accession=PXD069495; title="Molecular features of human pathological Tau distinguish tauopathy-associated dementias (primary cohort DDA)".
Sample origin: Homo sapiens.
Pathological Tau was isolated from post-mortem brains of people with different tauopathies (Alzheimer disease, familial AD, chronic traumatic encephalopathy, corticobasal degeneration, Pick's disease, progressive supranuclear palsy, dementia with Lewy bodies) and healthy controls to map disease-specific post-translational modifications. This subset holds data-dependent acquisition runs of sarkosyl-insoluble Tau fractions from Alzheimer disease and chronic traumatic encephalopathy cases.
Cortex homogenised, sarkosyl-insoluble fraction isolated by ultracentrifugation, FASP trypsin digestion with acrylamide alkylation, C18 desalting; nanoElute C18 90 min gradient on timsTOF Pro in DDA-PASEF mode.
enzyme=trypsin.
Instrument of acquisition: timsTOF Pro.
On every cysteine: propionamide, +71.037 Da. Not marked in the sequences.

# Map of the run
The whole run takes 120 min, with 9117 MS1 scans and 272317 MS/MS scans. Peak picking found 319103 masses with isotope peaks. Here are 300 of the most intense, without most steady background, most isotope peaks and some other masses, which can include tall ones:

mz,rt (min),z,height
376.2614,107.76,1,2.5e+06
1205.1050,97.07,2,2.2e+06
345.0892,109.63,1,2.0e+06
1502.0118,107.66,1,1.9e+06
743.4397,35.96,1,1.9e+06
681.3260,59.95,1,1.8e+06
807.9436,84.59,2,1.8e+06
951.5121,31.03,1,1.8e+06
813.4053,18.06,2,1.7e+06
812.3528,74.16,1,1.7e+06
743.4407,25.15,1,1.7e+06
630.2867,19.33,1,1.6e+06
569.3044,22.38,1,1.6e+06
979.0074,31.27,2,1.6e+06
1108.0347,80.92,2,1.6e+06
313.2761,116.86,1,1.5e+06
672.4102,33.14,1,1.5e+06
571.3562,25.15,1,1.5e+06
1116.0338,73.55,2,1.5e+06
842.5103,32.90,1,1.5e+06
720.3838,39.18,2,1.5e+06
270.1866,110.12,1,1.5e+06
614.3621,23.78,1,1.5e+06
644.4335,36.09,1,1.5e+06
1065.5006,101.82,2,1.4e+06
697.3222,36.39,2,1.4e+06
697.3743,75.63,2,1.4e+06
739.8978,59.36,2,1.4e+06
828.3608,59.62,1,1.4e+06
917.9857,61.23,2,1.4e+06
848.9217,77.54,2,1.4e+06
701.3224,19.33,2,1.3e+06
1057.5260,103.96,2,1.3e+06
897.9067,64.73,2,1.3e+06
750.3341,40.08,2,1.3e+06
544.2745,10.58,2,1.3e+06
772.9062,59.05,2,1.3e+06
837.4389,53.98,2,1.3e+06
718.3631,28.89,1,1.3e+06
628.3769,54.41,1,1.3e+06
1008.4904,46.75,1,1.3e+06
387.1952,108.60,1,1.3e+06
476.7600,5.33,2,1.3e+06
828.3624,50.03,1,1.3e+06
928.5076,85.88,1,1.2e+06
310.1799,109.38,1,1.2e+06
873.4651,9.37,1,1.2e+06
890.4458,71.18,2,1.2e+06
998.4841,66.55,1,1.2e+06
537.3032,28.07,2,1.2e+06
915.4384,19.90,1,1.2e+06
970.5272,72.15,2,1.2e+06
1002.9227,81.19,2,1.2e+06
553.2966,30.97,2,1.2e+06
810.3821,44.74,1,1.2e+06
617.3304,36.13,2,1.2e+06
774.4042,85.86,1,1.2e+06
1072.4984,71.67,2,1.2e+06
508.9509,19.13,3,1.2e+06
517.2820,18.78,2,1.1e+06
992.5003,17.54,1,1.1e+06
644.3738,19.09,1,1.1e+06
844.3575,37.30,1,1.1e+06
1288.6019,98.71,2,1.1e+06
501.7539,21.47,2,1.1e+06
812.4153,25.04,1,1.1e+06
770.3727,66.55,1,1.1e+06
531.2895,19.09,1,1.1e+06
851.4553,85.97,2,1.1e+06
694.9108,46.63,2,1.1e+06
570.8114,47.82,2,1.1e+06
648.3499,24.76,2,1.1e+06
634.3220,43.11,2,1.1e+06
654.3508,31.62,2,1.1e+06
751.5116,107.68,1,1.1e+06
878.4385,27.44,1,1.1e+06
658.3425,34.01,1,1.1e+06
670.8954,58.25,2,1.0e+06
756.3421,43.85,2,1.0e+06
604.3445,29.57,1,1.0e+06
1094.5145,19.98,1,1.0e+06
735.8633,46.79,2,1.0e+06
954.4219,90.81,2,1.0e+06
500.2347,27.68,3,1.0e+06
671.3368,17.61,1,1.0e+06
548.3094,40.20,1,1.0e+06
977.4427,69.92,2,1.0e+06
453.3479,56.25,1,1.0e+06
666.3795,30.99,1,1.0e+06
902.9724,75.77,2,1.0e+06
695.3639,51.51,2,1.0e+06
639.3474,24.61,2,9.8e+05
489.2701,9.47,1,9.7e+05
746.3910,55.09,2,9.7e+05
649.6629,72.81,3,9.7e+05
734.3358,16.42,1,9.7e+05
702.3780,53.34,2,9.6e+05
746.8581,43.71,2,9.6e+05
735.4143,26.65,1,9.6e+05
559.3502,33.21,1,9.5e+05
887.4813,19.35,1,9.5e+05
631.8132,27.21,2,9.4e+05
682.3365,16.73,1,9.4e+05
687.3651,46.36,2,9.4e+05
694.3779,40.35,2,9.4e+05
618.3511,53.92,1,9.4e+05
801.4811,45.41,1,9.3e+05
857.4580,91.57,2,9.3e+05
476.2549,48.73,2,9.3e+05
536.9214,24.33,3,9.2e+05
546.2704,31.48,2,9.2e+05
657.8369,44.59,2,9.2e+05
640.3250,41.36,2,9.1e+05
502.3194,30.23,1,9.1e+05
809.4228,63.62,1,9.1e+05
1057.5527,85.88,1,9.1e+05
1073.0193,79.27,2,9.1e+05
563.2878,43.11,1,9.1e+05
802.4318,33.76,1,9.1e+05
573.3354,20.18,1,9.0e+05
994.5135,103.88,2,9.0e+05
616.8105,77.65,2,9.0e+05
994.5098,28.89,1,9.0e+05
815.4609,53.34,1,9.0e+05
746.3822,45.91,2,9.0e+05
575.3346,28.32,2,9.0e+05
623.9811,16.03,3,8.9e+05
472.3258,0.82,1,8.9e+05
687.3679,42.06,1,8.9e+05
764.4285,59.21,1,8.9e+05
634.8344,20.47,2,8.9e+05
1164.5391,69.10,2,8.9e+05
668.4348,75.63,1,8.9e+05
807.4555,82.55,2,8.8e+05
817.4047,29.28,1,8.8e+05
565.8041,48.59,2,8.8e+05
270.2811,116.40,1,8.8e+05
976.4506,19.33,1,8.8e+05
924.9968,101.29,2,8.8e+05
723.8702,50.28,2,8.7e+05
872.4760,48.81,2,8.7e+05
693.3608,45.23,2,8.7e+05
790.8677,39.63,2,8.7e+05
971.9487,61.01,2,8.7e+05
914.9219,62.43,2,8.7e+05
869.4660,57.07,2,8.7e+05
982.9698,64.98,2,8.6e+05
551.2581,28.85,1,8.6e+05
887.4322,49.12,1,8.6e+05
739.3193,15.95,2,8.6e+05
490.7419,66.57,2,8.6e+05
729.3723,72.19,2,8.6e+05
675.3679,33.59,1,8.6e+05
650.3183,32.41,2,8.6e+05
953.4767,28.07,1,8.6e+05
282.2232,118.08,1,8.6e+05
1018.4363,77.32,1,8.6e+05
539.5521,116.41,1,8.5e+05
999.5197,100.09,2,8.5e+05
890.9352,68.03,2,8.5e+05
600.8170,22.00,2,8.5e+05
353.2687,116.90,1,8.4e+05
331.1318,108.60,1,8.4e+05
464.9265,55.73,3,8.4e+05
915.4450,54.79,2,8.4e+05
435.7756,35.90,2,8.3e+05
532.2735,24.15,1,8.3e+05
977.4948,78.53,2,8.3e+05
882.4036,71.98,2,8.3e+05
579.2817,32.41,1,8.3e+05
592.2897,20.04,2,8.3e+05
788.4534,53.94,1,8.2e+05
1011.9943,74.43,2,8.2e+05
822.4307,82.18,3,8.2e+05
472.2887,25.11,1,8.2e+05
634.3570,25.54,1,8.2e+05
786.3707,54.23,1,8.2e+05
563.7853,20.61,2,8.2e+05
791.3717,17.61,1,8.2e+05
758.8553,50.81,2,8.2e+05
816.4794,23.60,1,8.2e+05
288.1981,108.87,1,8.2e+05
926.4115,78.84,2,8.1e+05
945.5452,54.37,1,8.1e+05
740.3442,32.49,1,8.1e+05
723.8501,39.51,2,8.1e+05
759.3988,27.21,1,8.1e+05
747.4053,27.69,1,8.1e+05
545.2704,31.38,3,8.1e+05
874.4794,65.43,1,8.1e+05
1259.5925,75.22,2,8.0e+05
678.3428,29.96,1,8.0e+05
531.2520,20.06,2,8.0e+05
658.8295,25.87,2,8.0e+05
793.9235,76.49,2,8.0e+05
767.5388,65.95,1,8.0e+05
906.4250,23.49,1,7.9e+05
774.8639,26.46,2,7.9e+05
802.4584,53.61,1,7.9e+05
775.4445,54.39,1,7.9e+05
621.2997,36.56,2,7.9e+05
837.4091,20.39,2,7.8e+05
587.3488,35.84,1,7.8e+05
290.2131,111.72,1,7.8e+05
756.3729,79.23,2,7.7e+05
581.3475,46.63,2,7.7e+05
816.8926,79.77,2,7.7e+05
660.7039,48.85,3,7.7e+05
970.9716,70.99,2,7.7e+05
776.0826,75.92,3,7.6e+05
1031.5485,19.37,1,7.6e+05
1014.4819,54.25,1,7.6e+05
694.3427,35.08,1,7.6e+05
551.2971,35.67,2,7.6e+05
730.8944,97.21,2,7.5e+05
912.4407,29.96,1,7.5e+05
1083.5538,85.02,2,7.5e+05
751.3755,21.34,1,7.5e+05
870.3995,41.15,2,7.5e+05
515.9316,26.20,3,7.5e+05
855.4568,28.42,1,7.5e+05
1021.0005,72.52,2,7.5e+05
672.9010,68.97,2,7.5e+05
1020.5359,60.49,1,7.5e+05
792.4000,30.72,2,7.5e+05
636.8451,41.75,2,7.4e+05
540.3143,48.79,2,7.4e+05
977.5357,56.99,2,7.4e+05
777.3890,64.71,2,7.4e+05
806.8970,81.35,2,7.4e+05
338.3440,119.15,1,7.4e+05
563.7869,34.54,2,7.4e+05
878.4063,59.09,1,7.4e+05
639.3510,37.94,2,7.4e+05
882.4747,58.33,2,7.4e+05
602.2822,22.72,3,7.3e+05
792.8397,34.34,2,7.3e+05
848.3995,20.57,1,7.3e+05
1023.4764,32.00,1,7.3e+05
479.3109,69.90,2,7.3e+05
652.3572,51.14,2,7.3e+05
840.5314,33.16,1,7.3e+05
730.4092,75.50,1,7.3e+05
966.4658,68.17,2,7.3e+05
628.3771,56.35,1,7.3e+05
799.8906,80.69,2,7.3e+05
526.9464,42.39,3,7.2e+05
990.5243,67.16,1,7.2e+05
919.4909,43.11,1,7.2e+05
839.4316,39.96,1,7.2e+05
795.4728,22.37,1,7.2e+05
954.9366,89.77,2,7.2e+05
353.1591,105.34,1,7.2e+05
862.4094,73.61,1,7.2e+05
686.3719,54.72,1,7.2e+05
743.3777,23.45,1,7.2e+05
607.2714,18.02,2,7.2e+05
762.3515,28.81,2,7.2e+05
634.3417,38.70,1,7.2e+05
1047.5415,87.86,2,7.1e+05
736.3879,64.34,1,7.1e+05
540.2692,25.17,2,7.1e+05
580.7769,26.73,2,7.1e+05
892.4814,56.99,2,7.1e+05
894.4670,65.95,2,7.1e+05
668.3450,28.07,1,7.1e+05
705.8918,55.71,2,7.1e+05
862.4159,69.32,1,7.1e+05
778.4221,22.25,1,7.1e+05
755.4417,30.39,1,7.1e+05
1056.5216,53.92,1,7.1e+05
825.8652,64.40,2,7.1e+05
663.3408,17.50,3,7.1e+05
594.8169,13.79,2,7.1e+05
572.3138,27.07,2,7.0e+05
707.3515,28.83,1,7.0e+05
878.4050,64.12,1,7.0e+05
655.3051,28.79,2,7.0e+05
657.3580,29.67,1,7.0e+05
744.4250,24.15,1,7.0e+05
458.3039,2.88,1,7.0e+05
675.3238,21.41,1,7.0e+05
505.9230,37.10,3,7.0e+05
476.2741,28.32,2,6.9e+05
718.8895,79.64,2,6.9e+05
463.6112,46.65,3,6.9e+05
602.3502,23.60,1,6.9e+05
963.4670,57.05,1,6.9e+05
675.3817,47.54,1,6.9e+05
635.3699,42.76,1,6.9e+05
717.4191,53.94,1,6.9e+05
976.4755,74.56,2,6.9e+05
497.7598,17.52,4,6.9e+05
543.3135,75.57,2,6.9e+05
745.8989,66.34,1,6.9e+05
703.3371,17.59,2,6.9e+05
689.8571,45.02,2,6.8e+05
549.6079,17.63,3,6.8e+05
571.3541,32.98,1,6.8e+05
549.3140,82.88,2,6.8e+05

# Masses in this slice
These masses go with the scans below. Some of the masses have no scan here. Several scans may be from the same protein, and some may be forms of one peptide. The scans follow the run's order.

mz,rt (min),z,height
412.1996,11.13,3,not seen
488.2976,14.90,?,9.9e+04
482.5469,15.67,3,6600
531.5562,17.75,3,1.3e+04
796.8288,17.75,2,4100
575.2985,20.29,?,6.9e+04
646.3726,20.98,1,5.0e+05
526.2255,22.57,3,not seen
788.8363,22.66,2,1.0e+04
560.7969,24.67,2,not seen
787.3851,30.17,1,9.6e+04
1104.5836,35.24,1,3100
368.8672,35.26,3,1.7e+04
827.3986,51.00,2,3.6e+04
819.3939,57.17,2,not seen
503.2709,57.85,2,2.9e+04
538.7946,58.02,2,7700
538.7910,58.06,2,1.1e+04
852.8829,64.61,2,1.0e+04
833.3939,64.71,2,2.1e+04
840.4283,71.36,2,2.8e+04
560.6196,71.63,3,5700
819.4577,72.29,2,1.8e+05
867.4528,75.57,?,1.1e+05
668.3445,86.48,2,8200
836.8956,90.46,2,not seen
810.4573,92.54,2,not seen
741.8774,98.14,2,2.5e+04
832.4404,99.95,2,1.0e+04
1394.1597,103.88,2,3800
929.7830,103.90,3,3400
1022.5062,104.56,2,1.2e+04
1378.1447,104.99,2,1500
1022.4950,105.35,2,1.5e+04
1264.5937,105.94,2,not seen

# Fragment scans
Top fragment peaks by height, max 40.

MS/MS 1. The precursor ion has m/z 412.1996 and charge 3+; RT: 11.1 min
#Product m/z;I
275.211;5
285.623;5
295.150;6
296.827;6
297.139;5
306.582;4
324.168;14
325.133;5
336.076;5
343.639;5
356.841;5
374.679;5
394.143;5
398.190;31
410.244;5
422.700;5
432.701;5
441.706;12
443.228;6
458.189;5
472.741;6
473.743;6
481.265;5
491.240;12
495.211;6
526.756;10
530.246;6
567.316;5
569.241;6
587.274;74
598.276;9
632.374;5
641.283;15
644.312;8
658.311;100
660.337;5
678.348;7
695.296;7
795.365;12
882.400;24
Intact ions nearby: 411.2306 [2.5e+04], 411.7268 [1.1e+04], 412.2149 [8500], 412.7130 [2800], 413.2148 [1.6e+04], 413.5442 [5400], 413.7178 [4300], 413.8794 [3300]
What each peak is:
y4 530.246
y5 587.274
y6 658.311
y7 795.365
y7^2+ 398.190
y8 882.400
y8^2+ 441.706
y9^2+ 491.240
y10^2+ 526.756
y2-17 295.150
y5-17^2+ 285.623
y6-17 641.283
y8-18^2+ 432.701
internal VSH 324.168
Peptide: (-18.01)-EAAVSHAGSMHR
Conf.: 70%
Could also be: something else 30%
From: Nck-associated protein 1 (NCKAP1, Q9Y2A7), if the peptide is right

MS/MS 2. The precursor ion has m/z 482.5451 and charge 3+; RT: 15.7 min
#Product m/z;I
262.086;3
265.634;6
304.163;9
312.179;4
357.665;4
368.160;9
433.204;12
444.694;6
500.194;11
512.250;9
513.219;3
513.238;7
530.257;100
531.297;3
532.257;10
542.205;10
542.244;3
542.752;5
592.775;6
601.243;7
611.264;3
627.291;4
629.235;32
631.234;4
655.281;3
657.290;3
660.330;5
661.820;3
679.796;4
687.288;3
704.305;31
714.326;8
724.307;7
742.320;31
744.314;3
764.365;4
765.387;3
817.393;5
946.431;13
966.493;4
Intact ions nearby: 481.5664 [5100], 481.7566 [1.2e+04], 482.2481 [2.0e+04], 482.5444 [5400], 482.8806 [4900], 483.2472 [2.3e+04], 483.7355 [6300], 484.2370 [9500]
What each peak is:
y2 304.163
y3 433.204
y4 530.257
y4^2+ 265.634
y5 704.305
y6 817.393
y7 946.431
y8^2+ 542.244
y9^2+ 592.775
y10^2+ 679.796
b2 262.086
b4 500.194
b5 629.235
b6 742.320
y4-18 512.250
y4-17 513.238
b6-18 724.307
a5 601.243
a6 714.326
internal THE 368.160
internal CTHE 542.205
Peptide: SCTHELCPEER
Conf.: 99%
From: Nck-associated protein 1 (NCKAP1, Q9Y2A7)

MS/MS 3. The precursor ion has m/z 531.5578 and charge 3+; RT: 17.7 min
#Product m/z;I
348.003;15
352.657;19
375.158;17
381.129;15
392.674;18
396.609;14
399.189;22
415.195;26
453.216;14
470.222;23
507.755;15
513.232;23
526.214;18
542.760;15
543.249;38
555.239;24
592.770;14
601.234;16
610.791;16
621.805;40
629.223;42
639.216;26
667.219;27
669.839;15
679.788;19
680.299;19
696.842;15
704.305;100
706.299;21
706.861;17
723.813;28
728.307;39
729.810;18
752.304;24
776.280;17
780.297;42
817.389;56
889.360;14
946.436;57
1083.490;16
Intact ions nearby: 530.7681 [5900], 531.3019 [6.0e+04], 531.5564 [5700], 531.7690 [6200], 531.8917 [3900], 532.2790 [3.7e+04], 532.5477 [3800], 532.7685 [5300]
Relative to scan 2, this peptide measures about 147.04 Da heavier. The peaks in common include that scan's y5, y6, y7, y9^2+ and y10^2+. Shifted by that mass: that scan's b5 to 776.280 (b6 here), b6 to 889.360 (b7 here).
What each peak is:
y5 704.305
y5^2+ 352.657
y6 817.389
y7 946.436
y8 1083.490
y9^2+ 592.770
y10^2+ 679.788
b6 776.280
b7 889.360
y3-18 415.195
y4-17 513.232
b5-18 629.223
a3 381.129
Peptide: M(+15.99)SCTHELCPEER
Conf.: 99%
From: Nck-associated protein 1 (NCKAP1, Q9Y2A7)

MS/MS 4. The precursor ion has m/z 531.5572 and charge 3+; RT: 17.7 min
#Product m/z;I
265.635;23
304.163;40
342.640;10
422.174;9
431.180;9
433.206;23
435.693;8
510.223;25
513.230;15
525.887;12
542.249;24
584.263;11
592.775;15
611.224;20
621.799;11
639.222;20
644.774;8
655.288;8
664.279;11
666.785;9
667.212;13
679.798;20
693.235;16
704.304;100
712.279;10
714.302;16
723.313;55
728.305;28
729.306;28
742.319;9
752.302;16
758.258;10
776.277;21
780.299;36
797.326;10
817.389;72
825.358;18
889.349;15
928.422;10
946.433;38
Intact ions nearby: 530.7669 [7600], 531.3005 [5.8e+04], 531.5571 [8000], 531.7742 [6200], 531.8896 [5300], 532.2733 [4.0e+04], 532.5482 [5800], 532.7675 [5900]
Same precursor as scan 3 and at about the same time. The peaks in common include scan 3's b6, b7, y5, y6, y7, y9^2+ and y10^2+.
What each peak is:
y2 304.163
y3 433.206
y4^2+ 265.635
y5 704.304
y6 817.389
y7 946.433
y8^2+ 542.249
y9^2+ 592.775
y10^2+ 679.798
y11^2+ 723.313
b6 776.277
b7 889.349
y4-17 513.230
y7-18 928.422
y9-17^2+ 584.263
y11-18^2+ 714.302
b6-64 712.279
b6-18 758.258
b7-64 825.358
precursor-64^3+ 510.223
precursor-17^3+ 525.887
Peptide: M(+15.99)SCTHELCPEER
Conf.: 99%
From: Nck-associated protein 1 (NCKAP1, Q9Y2A7)

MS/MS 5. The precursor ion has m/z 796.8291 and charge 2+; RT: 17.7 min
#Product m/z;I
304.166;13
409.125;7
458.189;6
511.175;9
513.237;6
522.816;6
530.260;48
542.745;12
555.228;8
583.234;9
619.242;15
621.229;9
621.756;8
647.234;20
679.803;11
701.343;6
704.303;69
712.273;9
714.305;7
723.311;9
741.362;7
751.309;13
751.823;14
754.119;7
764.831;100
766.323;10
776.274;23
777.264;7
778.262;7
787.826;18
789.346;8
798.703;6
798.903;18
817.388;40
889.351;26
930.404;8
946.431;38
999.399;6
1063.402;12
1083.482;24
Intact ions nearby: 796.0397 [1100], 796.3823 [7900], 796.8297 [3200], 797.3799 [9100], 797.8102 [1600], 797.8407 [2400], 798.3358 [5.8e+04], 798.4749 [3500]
The same neutral mass as scan 4, in a different charge state and at about the same time. The peaks in common include that scan's b6, b7, y2, y5, y6, y7, y10^2+ and y11^2+.
What each peak is:
y2 304.166
y4 530.260
y5 704.303
y6 817.388
y7 946.431
y8 1083.482
y10^2+ 679.803
y11^2+ 723.311
b3 409.125
b5 647.234
b6 776.274
b7 889.351
b8 1063.402
y4-17 513.237
y11-18^2+ 714.305
b5-64 583.234
b6-64 712.273
b8-64 999.399
precursor-64^2+ 764.831
precursor-18^2+ 787.826
Peptide: M(+15.99)SCTHELCPEER
Conf.: 99%
From: Nck-associated protein 1 (NCKAP1, Q9Y2A7)

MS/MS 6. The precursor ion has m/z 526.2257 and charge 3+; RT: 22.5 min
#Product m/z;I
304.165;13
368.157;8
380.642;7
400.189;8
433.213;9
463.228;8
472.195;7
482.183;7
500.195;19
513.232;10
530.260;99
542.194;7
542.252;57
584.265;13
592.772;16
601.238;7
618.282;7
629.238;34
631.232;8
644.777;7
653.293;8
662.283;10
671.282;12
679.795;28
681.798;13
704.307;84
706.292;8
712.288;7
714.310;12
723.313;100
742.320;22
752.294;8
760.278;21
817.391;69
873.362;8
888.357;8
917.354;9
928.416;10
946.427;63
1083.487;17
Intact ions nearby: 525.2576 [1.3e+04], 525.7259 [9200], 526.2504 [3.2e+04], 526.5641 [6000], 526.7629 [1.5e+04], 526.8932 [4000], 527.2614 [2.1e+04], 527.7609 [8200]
Against scan 5, this peptide measures about 15.99 Da lighter. The peaks in common include scan 5's y2, y4, y5, y6, y7, y8, y10^2+ and y11^2+. Shifted by that mass: that scan's b5 to 631.232, b6 to 760.278, b7 to 873.362.
What each peak is:
y2 304.165
y4 530.260
y5 704.307
y6 817.391
y7 946.427
y8 1083.487
y8^2+ 542.252
y9^2+ 592.772
y10^2+ 679.795
y11^2+ 723.313
b5 631.232
b6 760.278
b6^2+ 380.642
b7 873.362
y4-17 513.232
y6-18^2+ 400.189
y7-18 928.416
y9-17^2+ 584.265
y10-17^2+ 671.282
y11-18^2+ 714.310
internal THE 368.157
internal SCTH 500.195
Peptide: MSCTHELCPEER
Conf.: 99%
From: Nck-associated protein 1 (NCKAP1, Q9Y2A7)

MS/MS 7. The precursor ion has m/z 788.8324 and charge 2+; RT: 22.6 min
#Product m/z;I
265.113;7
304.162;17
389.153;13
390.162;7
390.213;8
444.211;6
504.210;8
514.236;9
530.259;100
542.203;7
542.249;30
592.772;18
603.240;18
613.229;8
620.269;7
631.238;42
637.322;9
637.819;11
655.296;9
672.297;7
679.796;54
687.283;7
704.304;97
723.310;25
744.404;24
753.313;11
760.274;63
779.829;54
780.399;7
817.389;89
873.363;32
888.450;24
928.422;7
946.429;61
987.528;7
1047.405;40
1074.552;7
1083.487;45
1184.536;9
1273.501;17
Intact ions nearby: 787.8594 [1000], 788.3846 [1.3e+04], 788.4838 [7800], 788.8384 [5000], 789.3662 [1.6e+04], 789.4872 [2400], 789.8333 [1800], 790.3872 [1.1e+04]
Same neutral mass as scan 6, in a different charge state and at about the same time. Recurring here: that scan's y5, y6, y7, y8, y8^2+, y9^2+, y10^2+ and y11^2+.
What each peak is:
y2 304.162
y4 530.259
y5 704.304
y6 817.389
y7 946.429
y8 1083.487
y8^2+ 542.249
y9 1184.536
y9^2+ 592.772
y10^2+ 679.796
y11^2+ 723.310
b5 631.238
b6 760.274
b7 873.363
b8 1047.405
b10 1273.501
y5-17 687.283
y7-18 928.422
a5 603.240
precursor-18^2+ 779.829
internal ELCP 514.236
internal CTHE 542.203
Peptide: MSCTHELCPEER
Conf.: 99%
From: Nck-associated protein 1 (NCKAP1, Q9Y2A7)

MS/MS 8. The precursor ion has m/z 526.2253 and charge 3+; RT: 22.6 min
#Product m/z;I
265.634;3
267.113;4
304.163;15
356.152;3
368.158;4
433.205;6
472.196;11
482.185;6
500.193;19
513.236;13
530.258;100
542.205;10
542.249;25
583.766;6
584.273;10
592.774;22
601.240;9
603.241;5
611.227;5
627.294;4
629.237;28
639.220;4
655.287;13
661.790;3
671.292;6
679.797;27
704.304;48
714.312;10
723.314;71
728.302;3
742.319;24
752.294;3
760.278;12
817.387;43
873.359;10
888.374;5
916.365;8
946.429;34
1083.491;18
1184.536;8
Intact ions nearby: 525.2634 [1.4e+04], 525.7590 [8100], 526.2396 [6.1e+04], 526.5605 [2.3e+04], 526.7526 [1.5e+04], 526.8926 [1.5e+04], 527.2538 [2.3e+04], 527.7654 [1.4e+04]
The same precursor as scan 6 and at about the same time. Recurring here: scan 6's y5, y6, y7, y8, y8^2+, y9^2+, y10^2+ and y11^2+.
What each peak is:
y2 304.163
y3 433.205
y4 530.258
y4^2+ 265.634
y5 704.304
y6 817.387
y7 946.429
y8 1083.491
y8^2+ 542.249
y9 1184.536
y9^2+ 592.774
y10^2+ 679.797
y11^2+ 723.314
b6 760.278
b7 873.359
y4-17 513.236
y9-18^2+ 583.766
y11-18^2+ 714.312
internal THE 368.158
internal SCTH 500.193
internal CTHE 542.205
Peptide: MSCTHELCPEER
Conf.: 99%
From: Nck-associated protein 1 (NCKAP1, Q9Y2A7)

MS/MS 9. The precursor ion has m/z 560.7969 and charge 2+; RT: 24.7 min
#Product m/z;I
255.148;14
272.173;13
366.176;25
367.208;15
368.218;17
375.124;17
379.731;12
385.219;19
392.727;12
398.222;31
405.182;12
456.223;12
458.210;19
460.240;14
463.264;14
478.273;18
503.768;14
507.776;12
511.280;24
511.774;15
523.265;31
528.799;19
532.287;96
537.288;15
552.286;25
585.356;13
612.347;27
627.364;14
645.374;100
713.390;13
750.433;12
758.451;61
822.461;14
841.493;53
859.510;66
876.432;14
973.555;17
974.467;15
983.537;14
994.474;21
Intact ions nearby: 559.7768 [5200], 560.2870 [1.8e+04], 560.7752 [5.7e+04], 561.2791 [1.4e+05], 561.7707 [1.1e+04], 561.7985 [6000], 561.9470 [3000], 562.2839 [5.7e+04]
What each peak is:
y3 385.219
y4 532.287
y5 645.374
y6 758.451
y6^2+ 379.731
y7 859.510
y8 973.555
b8 974.467
y3-18 367.208
y5-18 627.364
y7-18 841.493
y8-18^2+ 478.273
b4-18 458.210
precursor-17^2+ 552.286
Peptide: M(+15.99)NTIIFHTK
Conf.: 99%
From: Nck-associated protein 1 (NCKAP1, Q9Y2A7)

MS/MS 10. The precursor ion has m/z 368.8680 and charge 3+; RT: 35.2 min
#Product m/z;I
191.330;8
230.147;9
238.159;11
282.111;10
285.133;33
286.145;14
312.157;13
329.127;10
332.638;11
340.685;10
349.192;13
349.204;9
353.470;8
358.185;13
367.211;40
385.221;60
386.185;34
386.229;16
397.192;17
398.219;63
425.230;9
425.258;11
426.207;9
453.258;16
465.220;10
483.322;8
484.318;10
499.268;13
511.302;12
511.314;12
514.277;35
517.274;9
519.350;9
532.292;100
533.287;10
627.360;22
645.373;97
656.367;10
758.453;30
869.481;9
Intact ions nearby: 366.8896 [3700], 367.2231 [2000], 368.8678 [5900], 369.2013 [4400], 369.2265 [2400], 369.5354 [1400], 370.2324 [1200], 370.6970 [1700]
Relative to scan 9, this peptide measures about 16.00 Da lighter. Recurring here: scan 9's y3, y4, y5 and y6.
What each peak is:
y3 385.221
y4 532.292
y5 645.373
y6 758.453
y2-18 230.147
y3-18 367.211
y4-18 514.277
y5-18 627.360
b3-18 329.127
internal FH 285.133
internal FHT 386.185
internal IFH 398.219
internal IFHT 499.268
internal IIFH 511.302
Peptide: MNTIIFHTK
Conf.: 99%
From: Nck-associated protein 1 (NCKAP1, Q9Y2A7)

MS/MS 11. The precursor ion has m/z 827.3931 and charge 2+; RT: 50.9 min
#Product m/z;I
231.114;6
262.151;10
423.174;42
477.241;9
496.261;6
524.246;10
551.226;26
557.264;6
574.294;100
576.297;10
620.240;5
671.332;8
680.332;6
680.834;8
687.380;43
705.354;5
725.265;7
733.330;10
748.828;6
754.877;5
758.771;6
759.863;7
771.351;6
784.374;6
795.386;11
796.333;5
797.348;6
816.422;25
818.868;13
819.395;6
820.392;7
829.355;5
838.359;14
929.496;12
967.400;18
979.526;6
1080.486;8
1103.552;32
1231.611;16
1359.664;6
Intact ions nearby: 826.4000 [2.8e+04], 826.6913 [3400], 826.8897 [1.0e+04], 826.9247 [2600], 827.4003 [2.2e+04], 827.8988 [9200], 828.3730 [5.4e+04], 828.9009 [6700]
What each peak is:
y2 262.151
y4 477.241
y5 574.294
y6 687.380
y7 816.422
y8 929.496
y9 1103.552
y10 1231.611
y11 1359.664
y11^2+ 680.332
b3 423.174
b4 551.226
b6 838.359
b7 967.400
b8 1080.486
y5-17 557.264
y11-18^2+ 671.332
b2-64 231.114
precursor-64^2+ 795.386
precursor-17^2+ 818.868
y11^2+ isotope 680.834
Peptide: M(+15.99)FQQCLELPSQSR
Conf.: 99%
From: Nck-associated protein 1 (NCKAP1, Q9Y2A7)

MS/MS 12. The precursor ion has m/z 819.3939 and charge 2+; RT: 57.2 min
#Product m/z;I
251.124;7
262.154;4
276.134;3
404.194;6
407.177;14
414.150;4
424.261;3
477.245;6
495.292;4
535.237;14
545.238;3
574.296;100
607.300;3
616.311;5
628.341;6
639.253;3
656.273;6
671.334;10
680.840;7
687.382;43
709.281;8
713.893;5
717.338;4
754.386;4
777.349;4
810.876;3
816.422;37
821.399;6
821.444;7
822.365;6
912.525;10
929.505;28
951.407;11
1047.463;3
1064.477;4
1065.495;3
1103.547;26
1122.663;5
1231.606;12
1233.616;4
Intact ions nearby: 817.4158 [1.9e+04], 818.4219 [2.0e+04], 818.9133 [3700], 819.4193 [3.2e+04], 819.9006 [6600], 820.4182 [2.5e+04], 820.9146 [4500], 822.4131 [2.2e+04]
Relative to scan 11, the neutral mass is about 16.00 Da lighter. Recurring here: that scan's y2, y4, y5, y6, y7, y8, y9 and y10. Shifted by that mass: that scan's b3 to 407.177, b4 to 535.237, b6 to 822.365, b7 to 951.407, b8 to 1064.477.
What each peak is:
y2 262.154
y4 477.245
y5 574.296
y6 687.382
y7 816.422
y8 929.505
y9 1103.547
y10 1231.606
y10^2+ 616.311
b3 407.177
b4 535.237
b5 709.281
b6 822.365
b7 951.407
b8 1064.477
y10-18^2+ 607.300
y11-18^2+ 671.334
b8-17 1047.463
a2 251.124
precursor-17^2+ 810.876
internal FQ 276.134
internal FQQ 404.194
internal QCLE 545.238
Peptide: MFQQCLELPSQSR
Conf.: 99%
From: Nck-associated protein 1 (NCKAP1, Q9Y2A7)

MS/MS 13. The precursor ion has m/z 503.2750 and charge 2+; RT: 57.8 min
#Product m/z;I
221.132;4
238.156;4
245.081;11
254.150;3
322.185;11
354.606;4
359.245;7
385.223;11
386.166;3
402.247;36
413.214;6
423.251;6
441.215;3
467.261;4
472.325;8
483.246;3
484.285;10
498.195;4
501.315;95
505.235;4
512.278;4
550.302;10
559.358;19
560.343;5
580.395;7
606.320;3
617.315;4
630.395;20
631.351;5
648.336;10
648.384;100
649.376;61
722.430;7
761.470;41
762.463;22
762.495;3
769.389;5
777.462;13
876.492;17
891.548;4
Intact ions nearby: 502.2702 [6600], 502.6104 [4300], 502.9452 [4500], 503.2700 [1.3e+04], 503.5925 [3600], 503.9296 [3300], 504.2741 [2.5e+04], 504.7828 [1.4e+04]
What each peak is:
y3 402.247
y4 501.315
y5 648.384
y6 761.470
y7 876.492
b2 245.081
b4 505.235
y3-17 385.223
y4-17 484.285
y5-17 631.351
Peptide: EDLFVNIR
Conf.: 99%
From: Nck-associated protein 1 (NCKAP1, Q9Y2A7)

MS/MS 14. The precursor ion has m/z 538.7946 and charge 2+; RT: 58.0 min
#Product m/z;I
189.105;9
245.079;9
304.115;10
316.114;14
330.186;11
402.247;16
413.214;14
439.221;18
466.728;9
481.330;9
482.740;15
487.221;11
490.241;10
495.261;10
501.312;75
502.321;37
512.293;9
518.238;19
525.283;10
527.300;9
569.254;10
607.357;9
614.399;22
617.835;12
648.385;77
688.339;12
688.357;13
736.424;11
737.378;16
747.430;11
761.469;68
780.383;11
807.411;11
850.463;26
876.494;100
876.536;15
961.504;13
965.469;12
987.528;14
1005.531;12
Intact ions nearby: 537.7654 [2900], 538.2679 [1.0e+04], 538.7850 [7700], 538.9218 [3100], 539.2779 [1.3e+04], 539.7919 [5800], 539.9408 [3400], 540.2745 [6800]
Relative to scan 13, this peptide measures about 71.04 Da heavier. The peaks in common include that scan's y3, y4, y5, y6 and y7. Shifted by that mass: scan 13's b2 to 316.114 (b3 here).
What each peak is:
y3 402.247
y4 501.312
y5 648.385
y6 761.469
y7 876.494
y8 1005.531
b3 316.114
y8-18 987.528
internal ED 245.079
Peptide: AEDLFVNIR
Conf.: 99%
From: Nck-associated protein 1 (NCKAP1, Q9Y2A7)

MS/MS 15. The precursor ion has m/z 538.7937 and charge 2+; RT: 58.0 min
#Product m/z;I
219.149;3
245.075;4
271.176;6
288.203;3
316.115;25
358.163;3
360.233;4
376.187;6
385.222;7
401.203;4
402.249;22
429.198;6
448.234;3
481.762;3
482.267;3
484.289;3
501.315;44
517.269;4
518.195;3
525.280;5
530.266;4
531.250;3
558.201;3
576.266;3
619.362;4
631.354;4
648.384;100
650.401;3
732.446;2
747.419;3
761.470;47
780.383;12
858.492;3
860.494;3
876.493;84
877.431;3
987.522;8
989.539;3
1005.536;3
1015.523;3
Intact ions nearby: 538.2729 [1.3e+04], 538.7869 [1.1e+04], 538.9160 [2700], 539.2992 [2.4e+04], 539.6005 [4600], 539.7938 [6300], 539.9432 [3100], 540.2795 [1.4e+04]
Same precursor as scan 14 and at about the same time. The peaks in common include scan 14's b3, y3, y4, y5, y6, y7 and y8.
What each peak is:
y2 288.203
y3 402.249
y4 501.315
y5 648.384
y6 761.470
y7 876.493
y8 1005.536
b3 316.115
b4 429.198
b5 576.266
y2-17 271.176
y3-17 385.222
y4-17 484.289
y5-17 631.354
y7-18 858.492
y8-18 987.522
a4 401.203
internal ED 245.075
internal EDL 358.163
internal DLF 376.187
Peptide: AEDLFVNIR
Conf.: 99%
From: Nck-associated protein 1 (NCKAP1, Q9Y2A7)

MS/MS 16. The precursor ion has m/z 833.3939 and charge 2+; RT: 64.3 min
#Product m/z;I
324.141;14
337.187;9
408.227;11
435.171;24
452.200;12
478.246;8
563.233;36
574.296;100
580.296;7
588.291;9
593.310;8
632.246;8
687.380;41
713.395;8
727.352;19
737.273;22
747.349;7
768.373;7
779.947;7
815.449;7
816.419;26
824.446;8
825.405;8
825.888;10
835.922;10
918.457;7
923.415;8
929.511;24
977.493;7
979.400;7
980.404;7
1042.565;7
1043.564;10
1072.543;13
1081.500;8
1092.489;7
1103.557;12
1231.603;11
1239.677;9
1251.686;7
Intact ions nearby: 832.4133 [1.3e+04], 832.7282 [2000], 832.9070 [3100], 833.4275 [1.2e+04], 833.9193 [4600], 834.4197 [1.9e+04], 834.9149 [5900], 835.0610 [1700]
Compared with scan 12, the neutral mass is about 28.00 Da heavier. Shared peaks include that scan's y5, y6, y7, y8, y9 and y10. Shifted by that mass: scan 12's b3 to 435.171, b4 to 563.233, b5 to 737.273, b7 to 979.400, b8 to 1092.489.
What each peak is:
y5 574.296
y6 687.380
y7 816.419
y8 929.511
y9 1103.557
y10 1231.603
b3 435.171
b4 563.233
b5 737.273
b7 979.400
b8 1092.489
b7 isotope 980.404
Peptide: (+27.99)-MFQQCLELPSQSR
Conf.: 85%
Could also be: something else 15%
From: Nck-associated protein 1 (NCKAP1, Q9Y2A7)

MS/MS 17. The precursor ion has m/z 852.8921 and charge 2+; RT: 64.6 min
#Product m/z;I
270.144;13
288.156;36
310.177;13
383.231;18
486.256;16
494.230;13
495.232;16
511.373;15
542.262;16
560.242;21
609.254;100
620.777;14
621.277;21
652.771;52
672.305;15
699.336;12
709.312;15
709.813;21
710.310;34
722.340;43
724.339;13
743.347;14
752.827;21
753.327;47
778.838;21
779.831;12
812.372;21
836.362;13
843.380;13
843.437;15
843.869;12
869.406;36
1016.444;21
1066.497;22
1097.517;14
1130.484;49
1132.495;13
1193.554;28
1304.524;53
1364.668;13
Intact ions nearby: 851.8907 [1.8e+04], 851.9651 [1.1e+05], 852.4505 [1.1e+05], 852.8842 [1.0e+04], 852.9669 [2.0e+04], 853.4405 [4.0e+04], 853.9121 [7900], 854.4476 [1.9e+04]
What each peak is:
y4 494.230
y5 609.254
y6 722.340
y7 869.406
y8 1016.444
y9 1130.484
y10 1304.524
y10^2+ 652.771
y11^2+ 709.312
y12^2+ 752.827
b3 288.156
b7 836.362
b3-18 270.144
b4-18 383.231
b6-17 672.305
y11^2+ isotope 709.813
y11^2+ 2nd isotope 710.310
Peptide: SLSLCNM(+15.99)FLDEM(+15.99)AK
Conf.: 99%
From: Nck-associated protein 1 (NCKAP1, Q9Y2A7)

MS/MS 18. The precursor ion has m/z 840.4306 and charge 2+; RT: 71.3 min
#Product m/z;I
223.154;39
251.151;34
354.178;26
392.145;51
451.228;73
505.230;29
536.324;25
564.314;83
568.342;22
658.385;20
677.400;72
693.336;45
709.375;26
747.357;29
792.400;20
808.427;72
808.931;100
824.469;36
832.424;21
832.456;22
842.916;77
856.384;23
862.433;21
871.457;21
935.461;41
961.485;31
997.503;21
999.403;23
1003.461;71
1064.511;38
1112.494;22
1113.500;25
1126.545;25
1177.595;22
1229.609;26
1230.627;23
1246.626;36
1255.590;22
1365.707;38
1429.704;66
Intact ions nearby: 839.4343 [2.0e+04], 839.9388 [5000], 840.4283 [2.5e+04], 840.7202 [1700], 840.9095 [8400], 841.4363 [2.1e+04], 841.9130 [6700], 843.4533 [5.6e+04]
What each peak is:
y5 693.336
y6 856.384
y7 1003.461
y9 1229.609
y11 1429.704
b2 251.151
b4 451.228
b5 564.314
b6 677.400
b7 824.469
y11-64 1365.707
a2 223.154
a5 536.324
precursor-64^2+ 808.427
precursor-64^2+ isotope 808.931
Peptide: HIAELIFYM(+15.99)EELR
Conf.: 99%
From: Nck-associated protein 1 (NCKAP1, Q9Y2A7)
Probably co-isolated: FDEILEASDGIM(+15.99)VAR (2+, m/z 841.41): b3 392.145, b4 505.230, b6 747.357, y9 935.461, y10 1064.511, y11 1177.595

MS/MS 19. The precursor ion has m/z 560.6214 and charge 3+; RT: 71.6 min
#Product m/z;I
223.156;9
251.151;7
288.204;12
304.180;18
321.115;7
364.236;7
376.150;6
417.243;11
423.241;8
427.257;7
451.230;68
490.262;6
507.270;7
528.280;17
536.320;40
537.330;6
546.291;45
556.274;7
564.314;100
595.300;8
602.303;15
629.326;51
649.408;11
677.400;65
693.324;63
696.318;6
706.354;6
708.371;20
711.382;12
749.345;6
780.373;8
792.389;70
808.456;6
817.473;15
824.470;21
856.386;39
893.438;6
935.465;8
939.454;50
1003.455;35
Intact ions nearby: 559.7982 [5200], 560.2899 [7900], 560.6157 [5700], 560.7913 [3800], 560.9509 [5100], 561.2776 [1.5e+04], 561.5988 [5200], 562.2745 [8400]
The same neutral mass as scan 18, at another charge and at about the same time. Shared peaks include scan 18's b2, b4, b5, b6, b7, y5, y6 and y7.
What each peak is:
y2 288.204
y3 417.243
y4 546.291
y5 693.324
y6 856.386
y7 1003.455
b2 251.151
b4 451.230
b5 564.314
b6 677.400
b7 824.470
y4-18 528.280
y5-64 629.326
y6-64 792.389
y7-64 939.454
y11-18^2+ 706.354
b3-18 304.180
a2 223.156
a5 536.320
a6 649.408
internal IAEL 427.257
Peptide: HIAELIFYM(+15.99)EELR
Conf.: 99%
From: Nck-associated protein 1 (NCKAP1, Q9Y2A7)

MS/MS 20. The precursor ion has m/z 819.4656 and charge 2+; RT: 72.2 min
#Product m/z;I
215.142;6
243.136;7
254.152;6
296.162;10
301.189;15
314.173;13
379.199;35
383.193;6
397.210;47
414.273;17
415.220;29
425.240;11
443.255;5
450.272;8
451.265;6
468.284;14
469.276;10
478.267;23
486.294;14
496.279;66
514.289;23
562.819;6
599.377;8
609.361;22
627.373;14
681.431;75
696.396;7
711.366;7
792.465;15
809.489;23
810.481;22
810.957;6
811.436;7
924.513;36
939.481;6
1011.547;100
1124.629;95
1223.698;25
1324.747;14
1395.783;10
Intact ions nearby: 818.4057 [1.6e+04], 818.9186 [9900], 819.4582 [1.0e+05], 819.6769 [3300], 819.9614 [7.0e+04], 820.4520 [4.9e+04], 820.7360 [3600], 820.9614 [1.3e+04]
What each peak is:
y3 301.189
y4 414.273
y7 681.431
y8 809.489
y9 924.513
y10 1011.547
y11 1124.629
y11^2+ 562.819
y12 1223.698
y13 1324.747
y14 1395.783
b2 243.136
b3 314.173
b4 415.220
b5 514.289
b6 627.373
y8-17 792.465
b3-18 296.162
b4-18 397.210
b5-18 496.279
b6-18 609.361
b7-18 696.396
b9-18 939.481
a2 215.142
a5 486.294
a6 599.377
precursor-17^2+ 810.957
Peptide: ELATVLSDQPGLLGPK
Conf.: 99%
From: Nck-associated protein 1 (NCKAP1, Q9Y2A7)

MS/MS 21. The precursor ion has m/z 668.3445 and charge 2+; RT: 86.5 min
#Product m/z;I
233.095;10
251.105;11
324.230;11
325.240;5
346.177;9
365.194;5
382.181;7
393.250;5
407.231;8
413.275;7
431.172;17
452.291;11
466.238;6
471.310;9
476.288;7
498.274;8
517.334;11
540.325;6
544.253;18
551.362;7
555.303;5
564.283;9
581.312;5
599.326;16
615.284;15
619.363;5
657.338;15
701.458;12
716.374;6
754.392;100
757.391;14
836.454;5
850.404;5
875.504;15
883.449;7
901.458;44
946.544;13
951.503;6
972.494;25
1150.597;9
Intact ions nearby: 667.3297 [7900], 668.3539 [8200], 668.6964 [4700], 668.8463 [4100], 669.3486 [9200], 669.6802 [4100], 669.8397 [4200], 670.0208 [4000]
What each peak is:
y3 431.172
y4 544.253
y5 657.338
y6 754.392
y7 901.458
y8 972.494
b2 251.105
y7-18 883.449
b2-18 233.095
b3-18 346.177
b5-18 564.283
internal PLL 324.230
internal PLLC 498.274
internal PLLCT 599.326
Peptide: YSIAFPLLCTH
Conf.: 99%
From: Nck-associated protein 1 (NCKAP1, Q9Y2A7)

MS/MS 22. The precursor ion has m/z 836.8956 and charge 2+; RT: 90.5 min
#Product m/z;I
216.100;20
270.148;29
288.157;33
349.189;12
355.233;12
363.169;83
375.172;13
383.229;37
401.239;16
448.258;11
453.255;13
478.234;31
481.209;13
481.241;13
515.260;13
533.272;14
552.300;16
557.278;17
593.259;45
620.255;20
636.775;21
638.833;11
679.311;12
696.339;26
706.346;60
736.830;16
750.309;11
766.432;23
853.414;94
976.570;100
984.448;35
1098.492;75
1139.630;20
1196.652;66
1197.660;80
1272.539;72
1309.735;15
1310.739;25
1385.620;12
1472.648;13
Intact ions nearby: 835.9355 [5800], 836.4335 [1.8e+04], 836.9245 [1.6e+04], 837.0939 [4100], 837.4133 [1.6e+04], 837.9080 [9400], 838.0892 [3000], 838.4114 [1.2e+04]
Against scan 17, this peptide measures about 31.99 Da lighter. Shared peaks include scan 17's b3. Moved by the same mass, divided by the ion's charge: scan 17's y8 to 984.448, y9 to 1098.492, y10 to 1272.539, y10^2+ to 636.775, y12^2+ to 736.830.
What each peak is:
y3 349.189
y4 478.234
y5 593.259
y6 706.346
y7 853.414
y8 984.448
y9 1098.492
y10 1272.539
y10^2+ 636.775
y11 1385.620
y12 1472.648
y12^2+ 736.830
b3 288.157
b4 401.239
b3-18 270.148
b4-18 383.229
b5-18 557.278
Peptide: SLSLCNMFLDEMAK
Conf.: 99%
From: Nck-associated protein 1 (NCKAP1, Q9Y2A7)

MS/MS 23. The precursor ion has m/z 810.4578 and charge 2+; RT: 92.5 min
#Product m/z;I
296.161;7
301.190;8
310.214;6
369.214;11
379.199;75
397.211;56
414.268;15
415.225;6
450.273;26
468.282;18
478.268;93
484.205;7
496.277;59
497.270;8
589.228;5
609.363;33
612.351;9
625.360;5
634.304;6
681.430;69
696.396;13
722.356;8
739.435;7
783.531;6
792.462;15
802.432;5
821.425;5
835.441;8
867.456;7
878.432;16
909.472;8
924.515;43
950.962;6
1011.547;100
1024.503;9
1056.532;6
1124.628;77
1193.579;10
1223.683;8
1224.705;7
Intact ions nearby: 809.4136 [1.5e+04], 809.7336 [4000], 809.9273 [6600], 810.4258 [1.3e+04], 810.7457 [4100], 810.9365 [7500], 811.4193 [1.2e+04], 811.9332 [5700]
Relative to scan 20, the neutral mass is about 18.02 Da lighter. Shared peaks include that scan's y3, y4, y7, y9, y10, y11 and y12. Moved by the same mass: that scan's b3 to 296.161, b4 to 397.211, b5 to 496.277, b6 to 609.363.
What each peak is:
y3 301.190
y4 414.268
y7 681.430
y9 924.515
y10 1011.547
y11 1124.628
y12 1223.683
y12^2+ 612.351
b3 296.161
b4 397.211
b5 496.277
b6 609.363
b7 696.396
y8-17 792.462
y10-18^2+ 497.270
b4-18 379.199
b5-18 478.268
a4 369.214
a5 468.282
Peptide: (-18.01)-ELATVLSDQPGLLGPK
Conf.: 75%
Could also be: something else 25%
From: Nck-associated protein 1 (NCKAP1, Q9Y2A7), if the peptide is right

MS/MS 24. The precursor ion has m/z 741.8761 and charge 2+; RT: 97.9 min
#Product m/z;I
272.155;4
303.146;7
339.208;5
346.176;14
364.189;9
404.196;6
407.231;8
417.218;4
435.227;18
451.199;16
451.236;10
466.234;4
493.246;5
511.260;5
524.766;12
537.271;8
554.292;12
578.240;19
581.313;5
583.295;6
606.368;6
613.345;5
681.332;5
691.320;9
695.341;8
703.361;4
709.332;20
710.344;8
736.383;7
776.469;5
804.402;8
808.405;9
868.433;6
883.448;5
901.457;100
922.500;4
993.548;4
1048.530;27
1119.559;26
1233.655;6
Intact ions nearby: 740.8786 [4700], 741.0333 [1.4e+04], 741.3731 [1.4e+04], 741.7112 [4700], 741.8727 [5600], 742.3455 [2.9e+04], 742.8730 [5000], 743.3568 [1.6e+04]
Relative to scan 21, this peptide measures about 147.06 Da heavier. Shifted by that mass: scan 21's y3 to 578.240 (y4 here), y4 to 691.320 (y5 here), y5 to 804.402 (y6 here), y6 to 901.457 (y7 here), y7 to 1048.530 (y8 here).
What each peak is:
y2 303.146
y3 404.196
y4 578.240
y5 691.320
y6 804.402
y7 901.457
y7^2+ 451.236
y8 1048.530
y8^2+ 524.766
y9 1119.559
b3 364.189
b4 435.227
y7-18 883.448
b3-18 346.176
b4-18 417.218
a4 407.231
internal PLLCTH 736.383
Peptide: YSIAFPLLCTHF
Conf.: 99%
From: Nck-associated protein 1 (NCKAP1, Q9Y2A7)

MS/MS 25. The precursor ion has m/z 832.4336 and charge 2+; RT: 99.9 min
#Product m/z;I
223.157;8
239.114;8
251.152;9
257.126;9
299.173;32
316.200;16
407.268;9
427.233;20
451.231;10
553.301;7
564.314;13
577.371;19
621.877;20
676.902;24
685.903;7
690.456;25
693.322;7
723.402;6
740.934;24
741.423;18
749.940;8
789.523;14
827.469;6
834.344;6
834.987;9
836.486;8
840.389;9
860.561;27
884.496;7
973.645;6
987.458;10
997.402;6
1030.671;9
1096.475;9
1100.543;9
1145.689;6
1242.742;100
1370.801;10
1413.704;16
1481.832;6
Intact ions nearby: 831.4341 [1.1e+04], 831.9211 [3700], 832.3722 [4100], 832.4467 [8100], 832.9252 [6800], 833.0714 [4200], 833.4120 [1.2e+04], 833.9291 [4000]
Compared with scan 19, the neutral mass is about 15.99 Da lighter. The peaks in common include scan 19's b2, b4 and b5. Moved by the same mass: scan 19's y6 to 840.389, y7 to 987.458.
What each peak is:
y6 840.389
y7 987.458
y8 1100.543
y11 1413.704
b2 251.152
b4 451.231
b5 564.314
a2 223.157
Peptide: HIAELIFYMEELR
Conf.: 90%
From: Nck-associated protein 1 (NCKAP1, Q9Y2A7)

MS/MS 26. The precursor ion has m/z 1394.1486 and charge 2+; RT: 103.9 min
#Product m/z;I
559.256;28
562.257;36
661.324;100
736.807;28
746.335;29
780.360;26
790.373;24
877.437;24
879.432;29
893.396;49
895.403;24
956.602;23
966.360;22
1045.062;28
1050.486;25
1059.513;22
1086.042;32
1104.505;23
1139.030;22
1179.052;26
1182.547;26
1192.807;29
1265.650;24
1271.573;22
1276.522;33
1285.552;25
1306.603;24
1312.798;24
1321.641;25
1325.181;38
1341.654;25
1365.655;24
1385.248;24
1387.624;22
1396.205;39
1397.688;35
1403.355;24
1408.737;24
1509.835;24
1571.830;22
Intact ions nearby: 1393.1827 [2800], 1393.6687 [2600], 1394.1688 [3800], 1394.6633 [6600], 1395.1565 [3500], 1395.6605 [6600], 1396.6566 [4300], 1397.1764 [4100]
What each peak is:
y5 746.335
y6 893.396
y10 1321.641
b5 562.257
b6 661.324
b7 790.373
b9 1050.486
y18-18^2+ 1104.505
Peptide: M(+15.99)VDSLVEM(+15.99)LVETSDLSIFCFYSR
Conf.: 90%
From: Nck-associated protein 1 (NCKAP1, Q9Y2A7)

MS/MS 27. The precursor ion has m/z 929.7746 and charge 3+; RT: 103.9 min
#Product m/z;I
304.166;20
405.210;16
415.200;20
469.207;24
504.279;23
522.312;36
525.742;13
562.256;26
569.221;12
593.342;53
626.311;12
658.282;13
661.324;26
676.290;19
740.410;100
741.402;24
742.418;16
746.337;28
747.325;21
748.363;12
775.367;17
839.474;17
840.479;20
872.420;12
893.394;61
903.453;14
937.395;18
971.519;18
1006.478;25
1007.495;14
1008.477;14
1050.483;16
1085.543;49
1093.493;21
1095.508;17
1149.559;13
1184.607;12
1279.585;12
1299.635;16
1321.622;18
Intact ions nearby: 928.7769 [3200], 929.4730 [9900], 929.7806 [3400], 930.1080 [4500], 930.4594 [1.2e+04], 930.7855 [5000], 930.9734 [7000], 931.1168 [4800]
The same neutral mass as scan 26, in a different charge state and at about the same time. The peaks in common include scan 26's b5, b6, b9, y5, y6 and y10.
What each peak is:
y5 746.337
y6 893.394
y7 1006.478
y8 1093.493
y10 1321.622
b5 562.256
b6 661.324
b8 937.395
b9 1050.483
b10 1149.559
Peptide: M(+15.99)VDSLVEM(+15.99)LVETSDLSIFCFYSR
Conf.: 90%
From: Nck-associated protein 1 (NCKAP1, Q9Y2A7)
Probably co-isolated: FGVEQDVDMVFASFIR (2+, m/z 930.46): b3 304.166, y5 593.342, b6 676.290, y6 740.410, y7 839.474, y9 1085.543, y10 1184.607, y11 1299.635

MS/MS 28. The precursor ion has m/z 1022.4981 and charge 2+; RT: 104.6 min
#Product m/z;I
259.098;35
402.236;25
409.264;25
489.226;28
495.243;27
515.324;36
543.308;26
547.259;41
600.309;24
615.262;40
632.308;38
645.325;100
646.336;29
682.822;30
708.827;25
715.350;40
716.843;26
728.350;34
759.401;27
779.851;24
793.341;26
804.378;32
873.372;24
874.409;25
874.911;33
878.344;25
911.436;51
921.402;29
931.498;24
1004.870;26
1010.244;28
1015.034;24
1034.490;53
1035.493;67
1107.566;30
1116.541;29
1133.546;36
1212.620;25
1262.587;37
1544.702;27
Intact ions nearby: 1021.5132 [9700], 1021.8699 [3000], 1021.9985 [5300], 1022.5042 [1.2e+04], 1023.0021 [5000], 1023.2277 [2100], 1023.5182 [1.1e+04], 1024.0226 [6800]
What each peak is:
y8 911.436
b6 645.325
b8 921.402
b9 1034.490
b10 1133.546
b11 1262.587
b9 isotope 1035.493
Peptide: MVDSLVEM(+15.99)LVETSDLSIF
Conf.: 75%
Could also be: something else 25%
From: Nck-associated protein 1 (NCKAP1, Q9Y2A7), if the peptide is right

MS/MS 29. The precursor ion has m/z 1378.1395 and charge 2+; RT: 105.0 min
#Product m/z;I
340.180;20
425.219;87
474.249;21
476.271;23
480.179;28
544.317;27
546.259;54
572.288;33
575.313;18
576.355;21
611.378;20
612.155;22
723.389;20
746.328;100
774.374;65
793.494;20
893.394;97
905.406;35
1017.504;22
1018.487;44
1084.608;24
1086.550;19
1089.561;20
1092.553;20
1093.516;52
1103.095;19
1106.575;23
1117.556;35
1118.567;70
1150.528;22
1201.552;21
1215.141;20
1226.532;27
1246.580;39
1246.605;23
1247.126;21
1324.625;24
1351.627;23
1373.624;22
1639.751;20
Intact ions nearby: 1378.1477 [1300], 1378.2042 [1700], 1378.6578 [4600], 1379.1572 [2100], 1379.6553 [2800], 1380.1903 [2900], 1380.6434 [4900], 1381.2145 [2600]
Compared with scan 26, the neutral mass is about 32.02 Da lighter. Shared peaks include scan 26's y5 and y6. Moved by the same mass: scan 26's b9 to 1018.487.
What each peak is:
y3 425.219
y4 572.288
y5 746.328
y6 893.394
y8 1093.516
b5 546.259
b7 774.374
b8 905.406
b9 1018.487
b10 1117.556
b11 1246.605
a10 1089.561
Peptide: MVDSLVEMLVETSDLSIFCFYSR
Conf.: 90%
From: Nck-associated protein 1 (NCKAP1, Q9Y2A7)

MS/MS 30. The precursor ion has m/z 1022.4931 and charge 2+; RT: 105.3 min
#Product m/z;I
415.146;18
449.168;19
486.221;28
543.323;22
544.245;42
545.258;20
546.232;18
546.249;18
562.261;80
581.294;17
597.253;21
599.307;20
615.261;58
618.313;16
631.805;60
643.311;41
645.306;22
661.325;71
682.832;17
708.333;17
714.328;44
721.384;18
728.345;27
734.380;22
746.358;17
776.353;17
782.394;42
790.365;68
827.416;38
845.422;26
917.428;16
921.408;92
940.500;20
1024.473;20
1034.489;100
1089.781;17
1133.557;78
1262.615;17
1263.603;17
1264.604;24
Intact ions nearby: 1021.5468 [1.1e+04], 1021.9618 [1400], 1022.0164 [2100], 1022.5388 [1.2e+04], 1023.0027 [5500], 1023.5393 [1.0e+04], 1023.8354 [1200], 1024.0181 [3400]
Against scan 26, the neutral mass is about 743.31 Da lighter. Recurring here: that scan's b5, b6 and b7.
What each peak is:
y7 782.394
b4 449.168
b5 562.261
b6 661.325
b7 790.365
b8 921.408
b9 1034.489
b10 1133.557
b11 1262.615
b5-18 544.245
b6-18 643.311
Peptide: M(+15.99)VDSLVEMLVETSDLSIF
Conf.: 90%
From: Nck-associated protein 1 (NCKAP1, Q9Y2A7)

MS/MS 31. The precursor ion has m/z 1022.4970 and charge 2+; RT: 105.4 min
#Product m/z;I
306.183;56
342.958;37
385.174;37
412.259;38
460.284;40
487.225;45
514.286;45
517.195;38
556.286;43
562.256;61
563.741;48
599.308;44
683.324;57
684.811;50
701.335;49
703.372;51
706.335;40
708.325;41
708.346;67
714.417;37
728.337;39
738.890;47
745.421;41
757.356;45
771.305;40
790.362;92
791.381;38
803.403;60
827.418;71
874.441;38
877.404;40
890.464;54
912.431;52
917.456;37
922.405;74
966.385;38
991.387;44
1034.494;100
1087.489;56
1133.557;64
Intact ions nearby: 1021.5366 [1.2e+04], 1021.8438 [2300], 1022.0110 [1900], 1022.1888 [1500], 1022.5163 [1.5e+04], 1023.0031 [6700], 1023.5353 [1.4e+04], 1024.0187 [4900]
The same precursor as scan 30 and at about the same time. Recurring here: that scan's b5, b7, b9 and b10.
What each peak is:
b5 562.256
b7 790.362
b9 1034.494
b10 1133.557
b4-64 385.174
Peptide: M(+15.99)VDSLVEMLVETSDLSIF
Conf.: 55%
Could also be: something else 45%
From: Nck-associated protein 1 (NCKAP1, Q9Y2A7), if the peptide is right

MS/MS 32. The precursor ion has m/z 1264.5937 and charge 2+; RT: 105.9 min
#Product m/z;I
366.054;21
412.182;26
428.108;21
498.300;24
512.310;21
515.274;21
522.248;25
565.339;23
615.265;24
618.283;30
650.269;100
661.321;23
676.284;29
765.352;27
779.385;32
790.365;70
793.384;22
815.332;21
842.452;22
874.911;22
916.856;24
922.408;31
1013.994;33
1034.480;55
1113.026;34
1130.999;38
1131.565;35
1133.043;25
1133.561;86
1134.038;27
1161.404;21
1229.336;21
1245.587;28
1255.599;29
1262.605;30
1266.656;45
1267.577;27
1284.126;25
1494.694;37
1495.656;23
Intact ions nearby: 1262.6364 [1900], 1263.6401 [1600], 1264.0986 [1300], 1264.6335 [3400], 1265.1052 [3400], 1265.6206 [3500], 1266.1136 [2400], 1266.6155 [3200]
Compared with scan 30, the neutral mass is about 484.20 Da heavier. Recurring here: that scan's b6, b7, b9, b10 and b11.
What each peak is:
y4 650.269
y12 1494.694
b6 661.321
b7 790.365
b9 1034.480
b10 1133.561
b11 1262.605
precursor-18^2+ 1255.599
Peptide: M(+15.99)VDSLVEMLVETSDLSIFCFY
Conf.: 90%
From: Nck-associated protein 1 (NCKAP1, Q9Y2A7)

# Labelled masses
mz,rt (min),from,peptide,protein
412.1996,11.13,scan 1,(-18.01)-EAAVSHAGSMHR (uncertain),"NCKAP1, if the peptide is right"
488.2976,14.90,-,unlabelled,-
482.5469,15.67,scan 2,SCTHELCPEER,NCKAP1
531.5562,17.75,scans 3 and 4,M(+15.99)SCTHELCPEER,NCKAP1
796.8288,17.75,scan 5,M(+15.99)SCTHELCPEER,NCKAP1
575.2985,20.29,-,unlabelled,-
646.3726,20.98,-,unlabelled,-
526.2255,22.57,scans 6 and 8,MSCTHELCPEER,NCKAP1
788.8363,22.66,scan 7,MSCTHELCPEER,NCKAP1
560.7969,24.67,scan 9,M(+15.99)NTIIFHTK,NCKAP1
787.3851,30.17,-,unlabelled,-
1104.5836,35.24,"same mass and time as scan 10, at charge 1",MNTIIFHTK,NCKAP1
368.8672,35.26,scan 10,MNTIIFHTK,NCKAP1
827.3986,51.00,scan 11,M(+15.99)FQQCLELPSQSR,NCKAP1
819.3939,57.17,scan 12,MFQQCLELPSQSR,NCKAP1
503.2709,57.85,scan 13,EDLFVNIR,NCKAP1
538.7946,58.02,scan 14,AEDLFVNIR,NCKAP1
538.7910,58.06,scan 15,AEDLFVNIR,NCKAP1
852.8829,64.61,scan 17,SLSLCNM(+15.99)FLDEM(+15.99)AK,NCKAP1
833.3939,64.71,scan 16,(+27.99)-MFQQCLELPSQSR,NCKAP1
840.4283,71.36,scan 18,HIAELIFYM(+15.99)EELR,NCKAP1
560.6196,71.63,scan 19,HIAELIFYM(+15.99)EELR,NCKAP1
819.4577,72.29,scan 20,ELATVLSDQPGLLGPK,NCKAP1
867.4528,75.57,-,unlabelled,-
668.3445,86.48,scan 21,YSIAFPLLCTH,NCKAP1
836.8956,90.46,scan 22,SLSLCNMFLDEMAK,NCKAP1
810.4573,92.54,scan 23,(-18.01)-ELATVLSDQPGLLGPK (uncertain),"NCKAP1, if the peptide is right"
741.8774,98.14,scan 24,YSIAFPLLCTHF,NCKAP1
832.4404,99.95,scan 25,HIAELIFYMEELR,NCKAP1
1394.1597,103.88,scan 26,M(+15.99)VDSLVEM(+15.99)LVETSDLSIFCFYSR,NCKAP1
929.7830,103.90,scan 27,M(+15.99)VDSLVEM(+15.99)LVETSDLSIFCFYSR,NCKAP1
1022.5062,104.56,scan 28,MVDSLVEM(+15.99)LVETSDLSIF (uncertain),"NCKAP1, if the peptide is right"
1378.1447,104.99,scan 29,MVDSLVEMLVETSDLSIFCFYSR,NCKAP1
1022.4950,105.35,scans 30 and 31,M(+15.99)VDSLVEMLVETSDLSIF,NCKAP1
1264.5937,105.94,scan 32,M(+15.99)VDSLVEMLVETSDLSIFCFY,NCKAP1

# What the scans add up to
- Scans 2, 3, 4, 5, 6, 7, 8, 9, 10, 11, 12, 13, 14, 15, 16, 17, 18, 19, 20, 21, 22, 24, 25, 26, 27, 29, 30 and 32: 14 peptides of Nck-associated protein 1 (NCKAP1, Q9Y2A7). These scans cover residues 307-315, 352-367, 404-416, 516-547, 552-588 and 595-608 of its 1128 residues. Scans 1, 23, 28 and 31 may belong here too.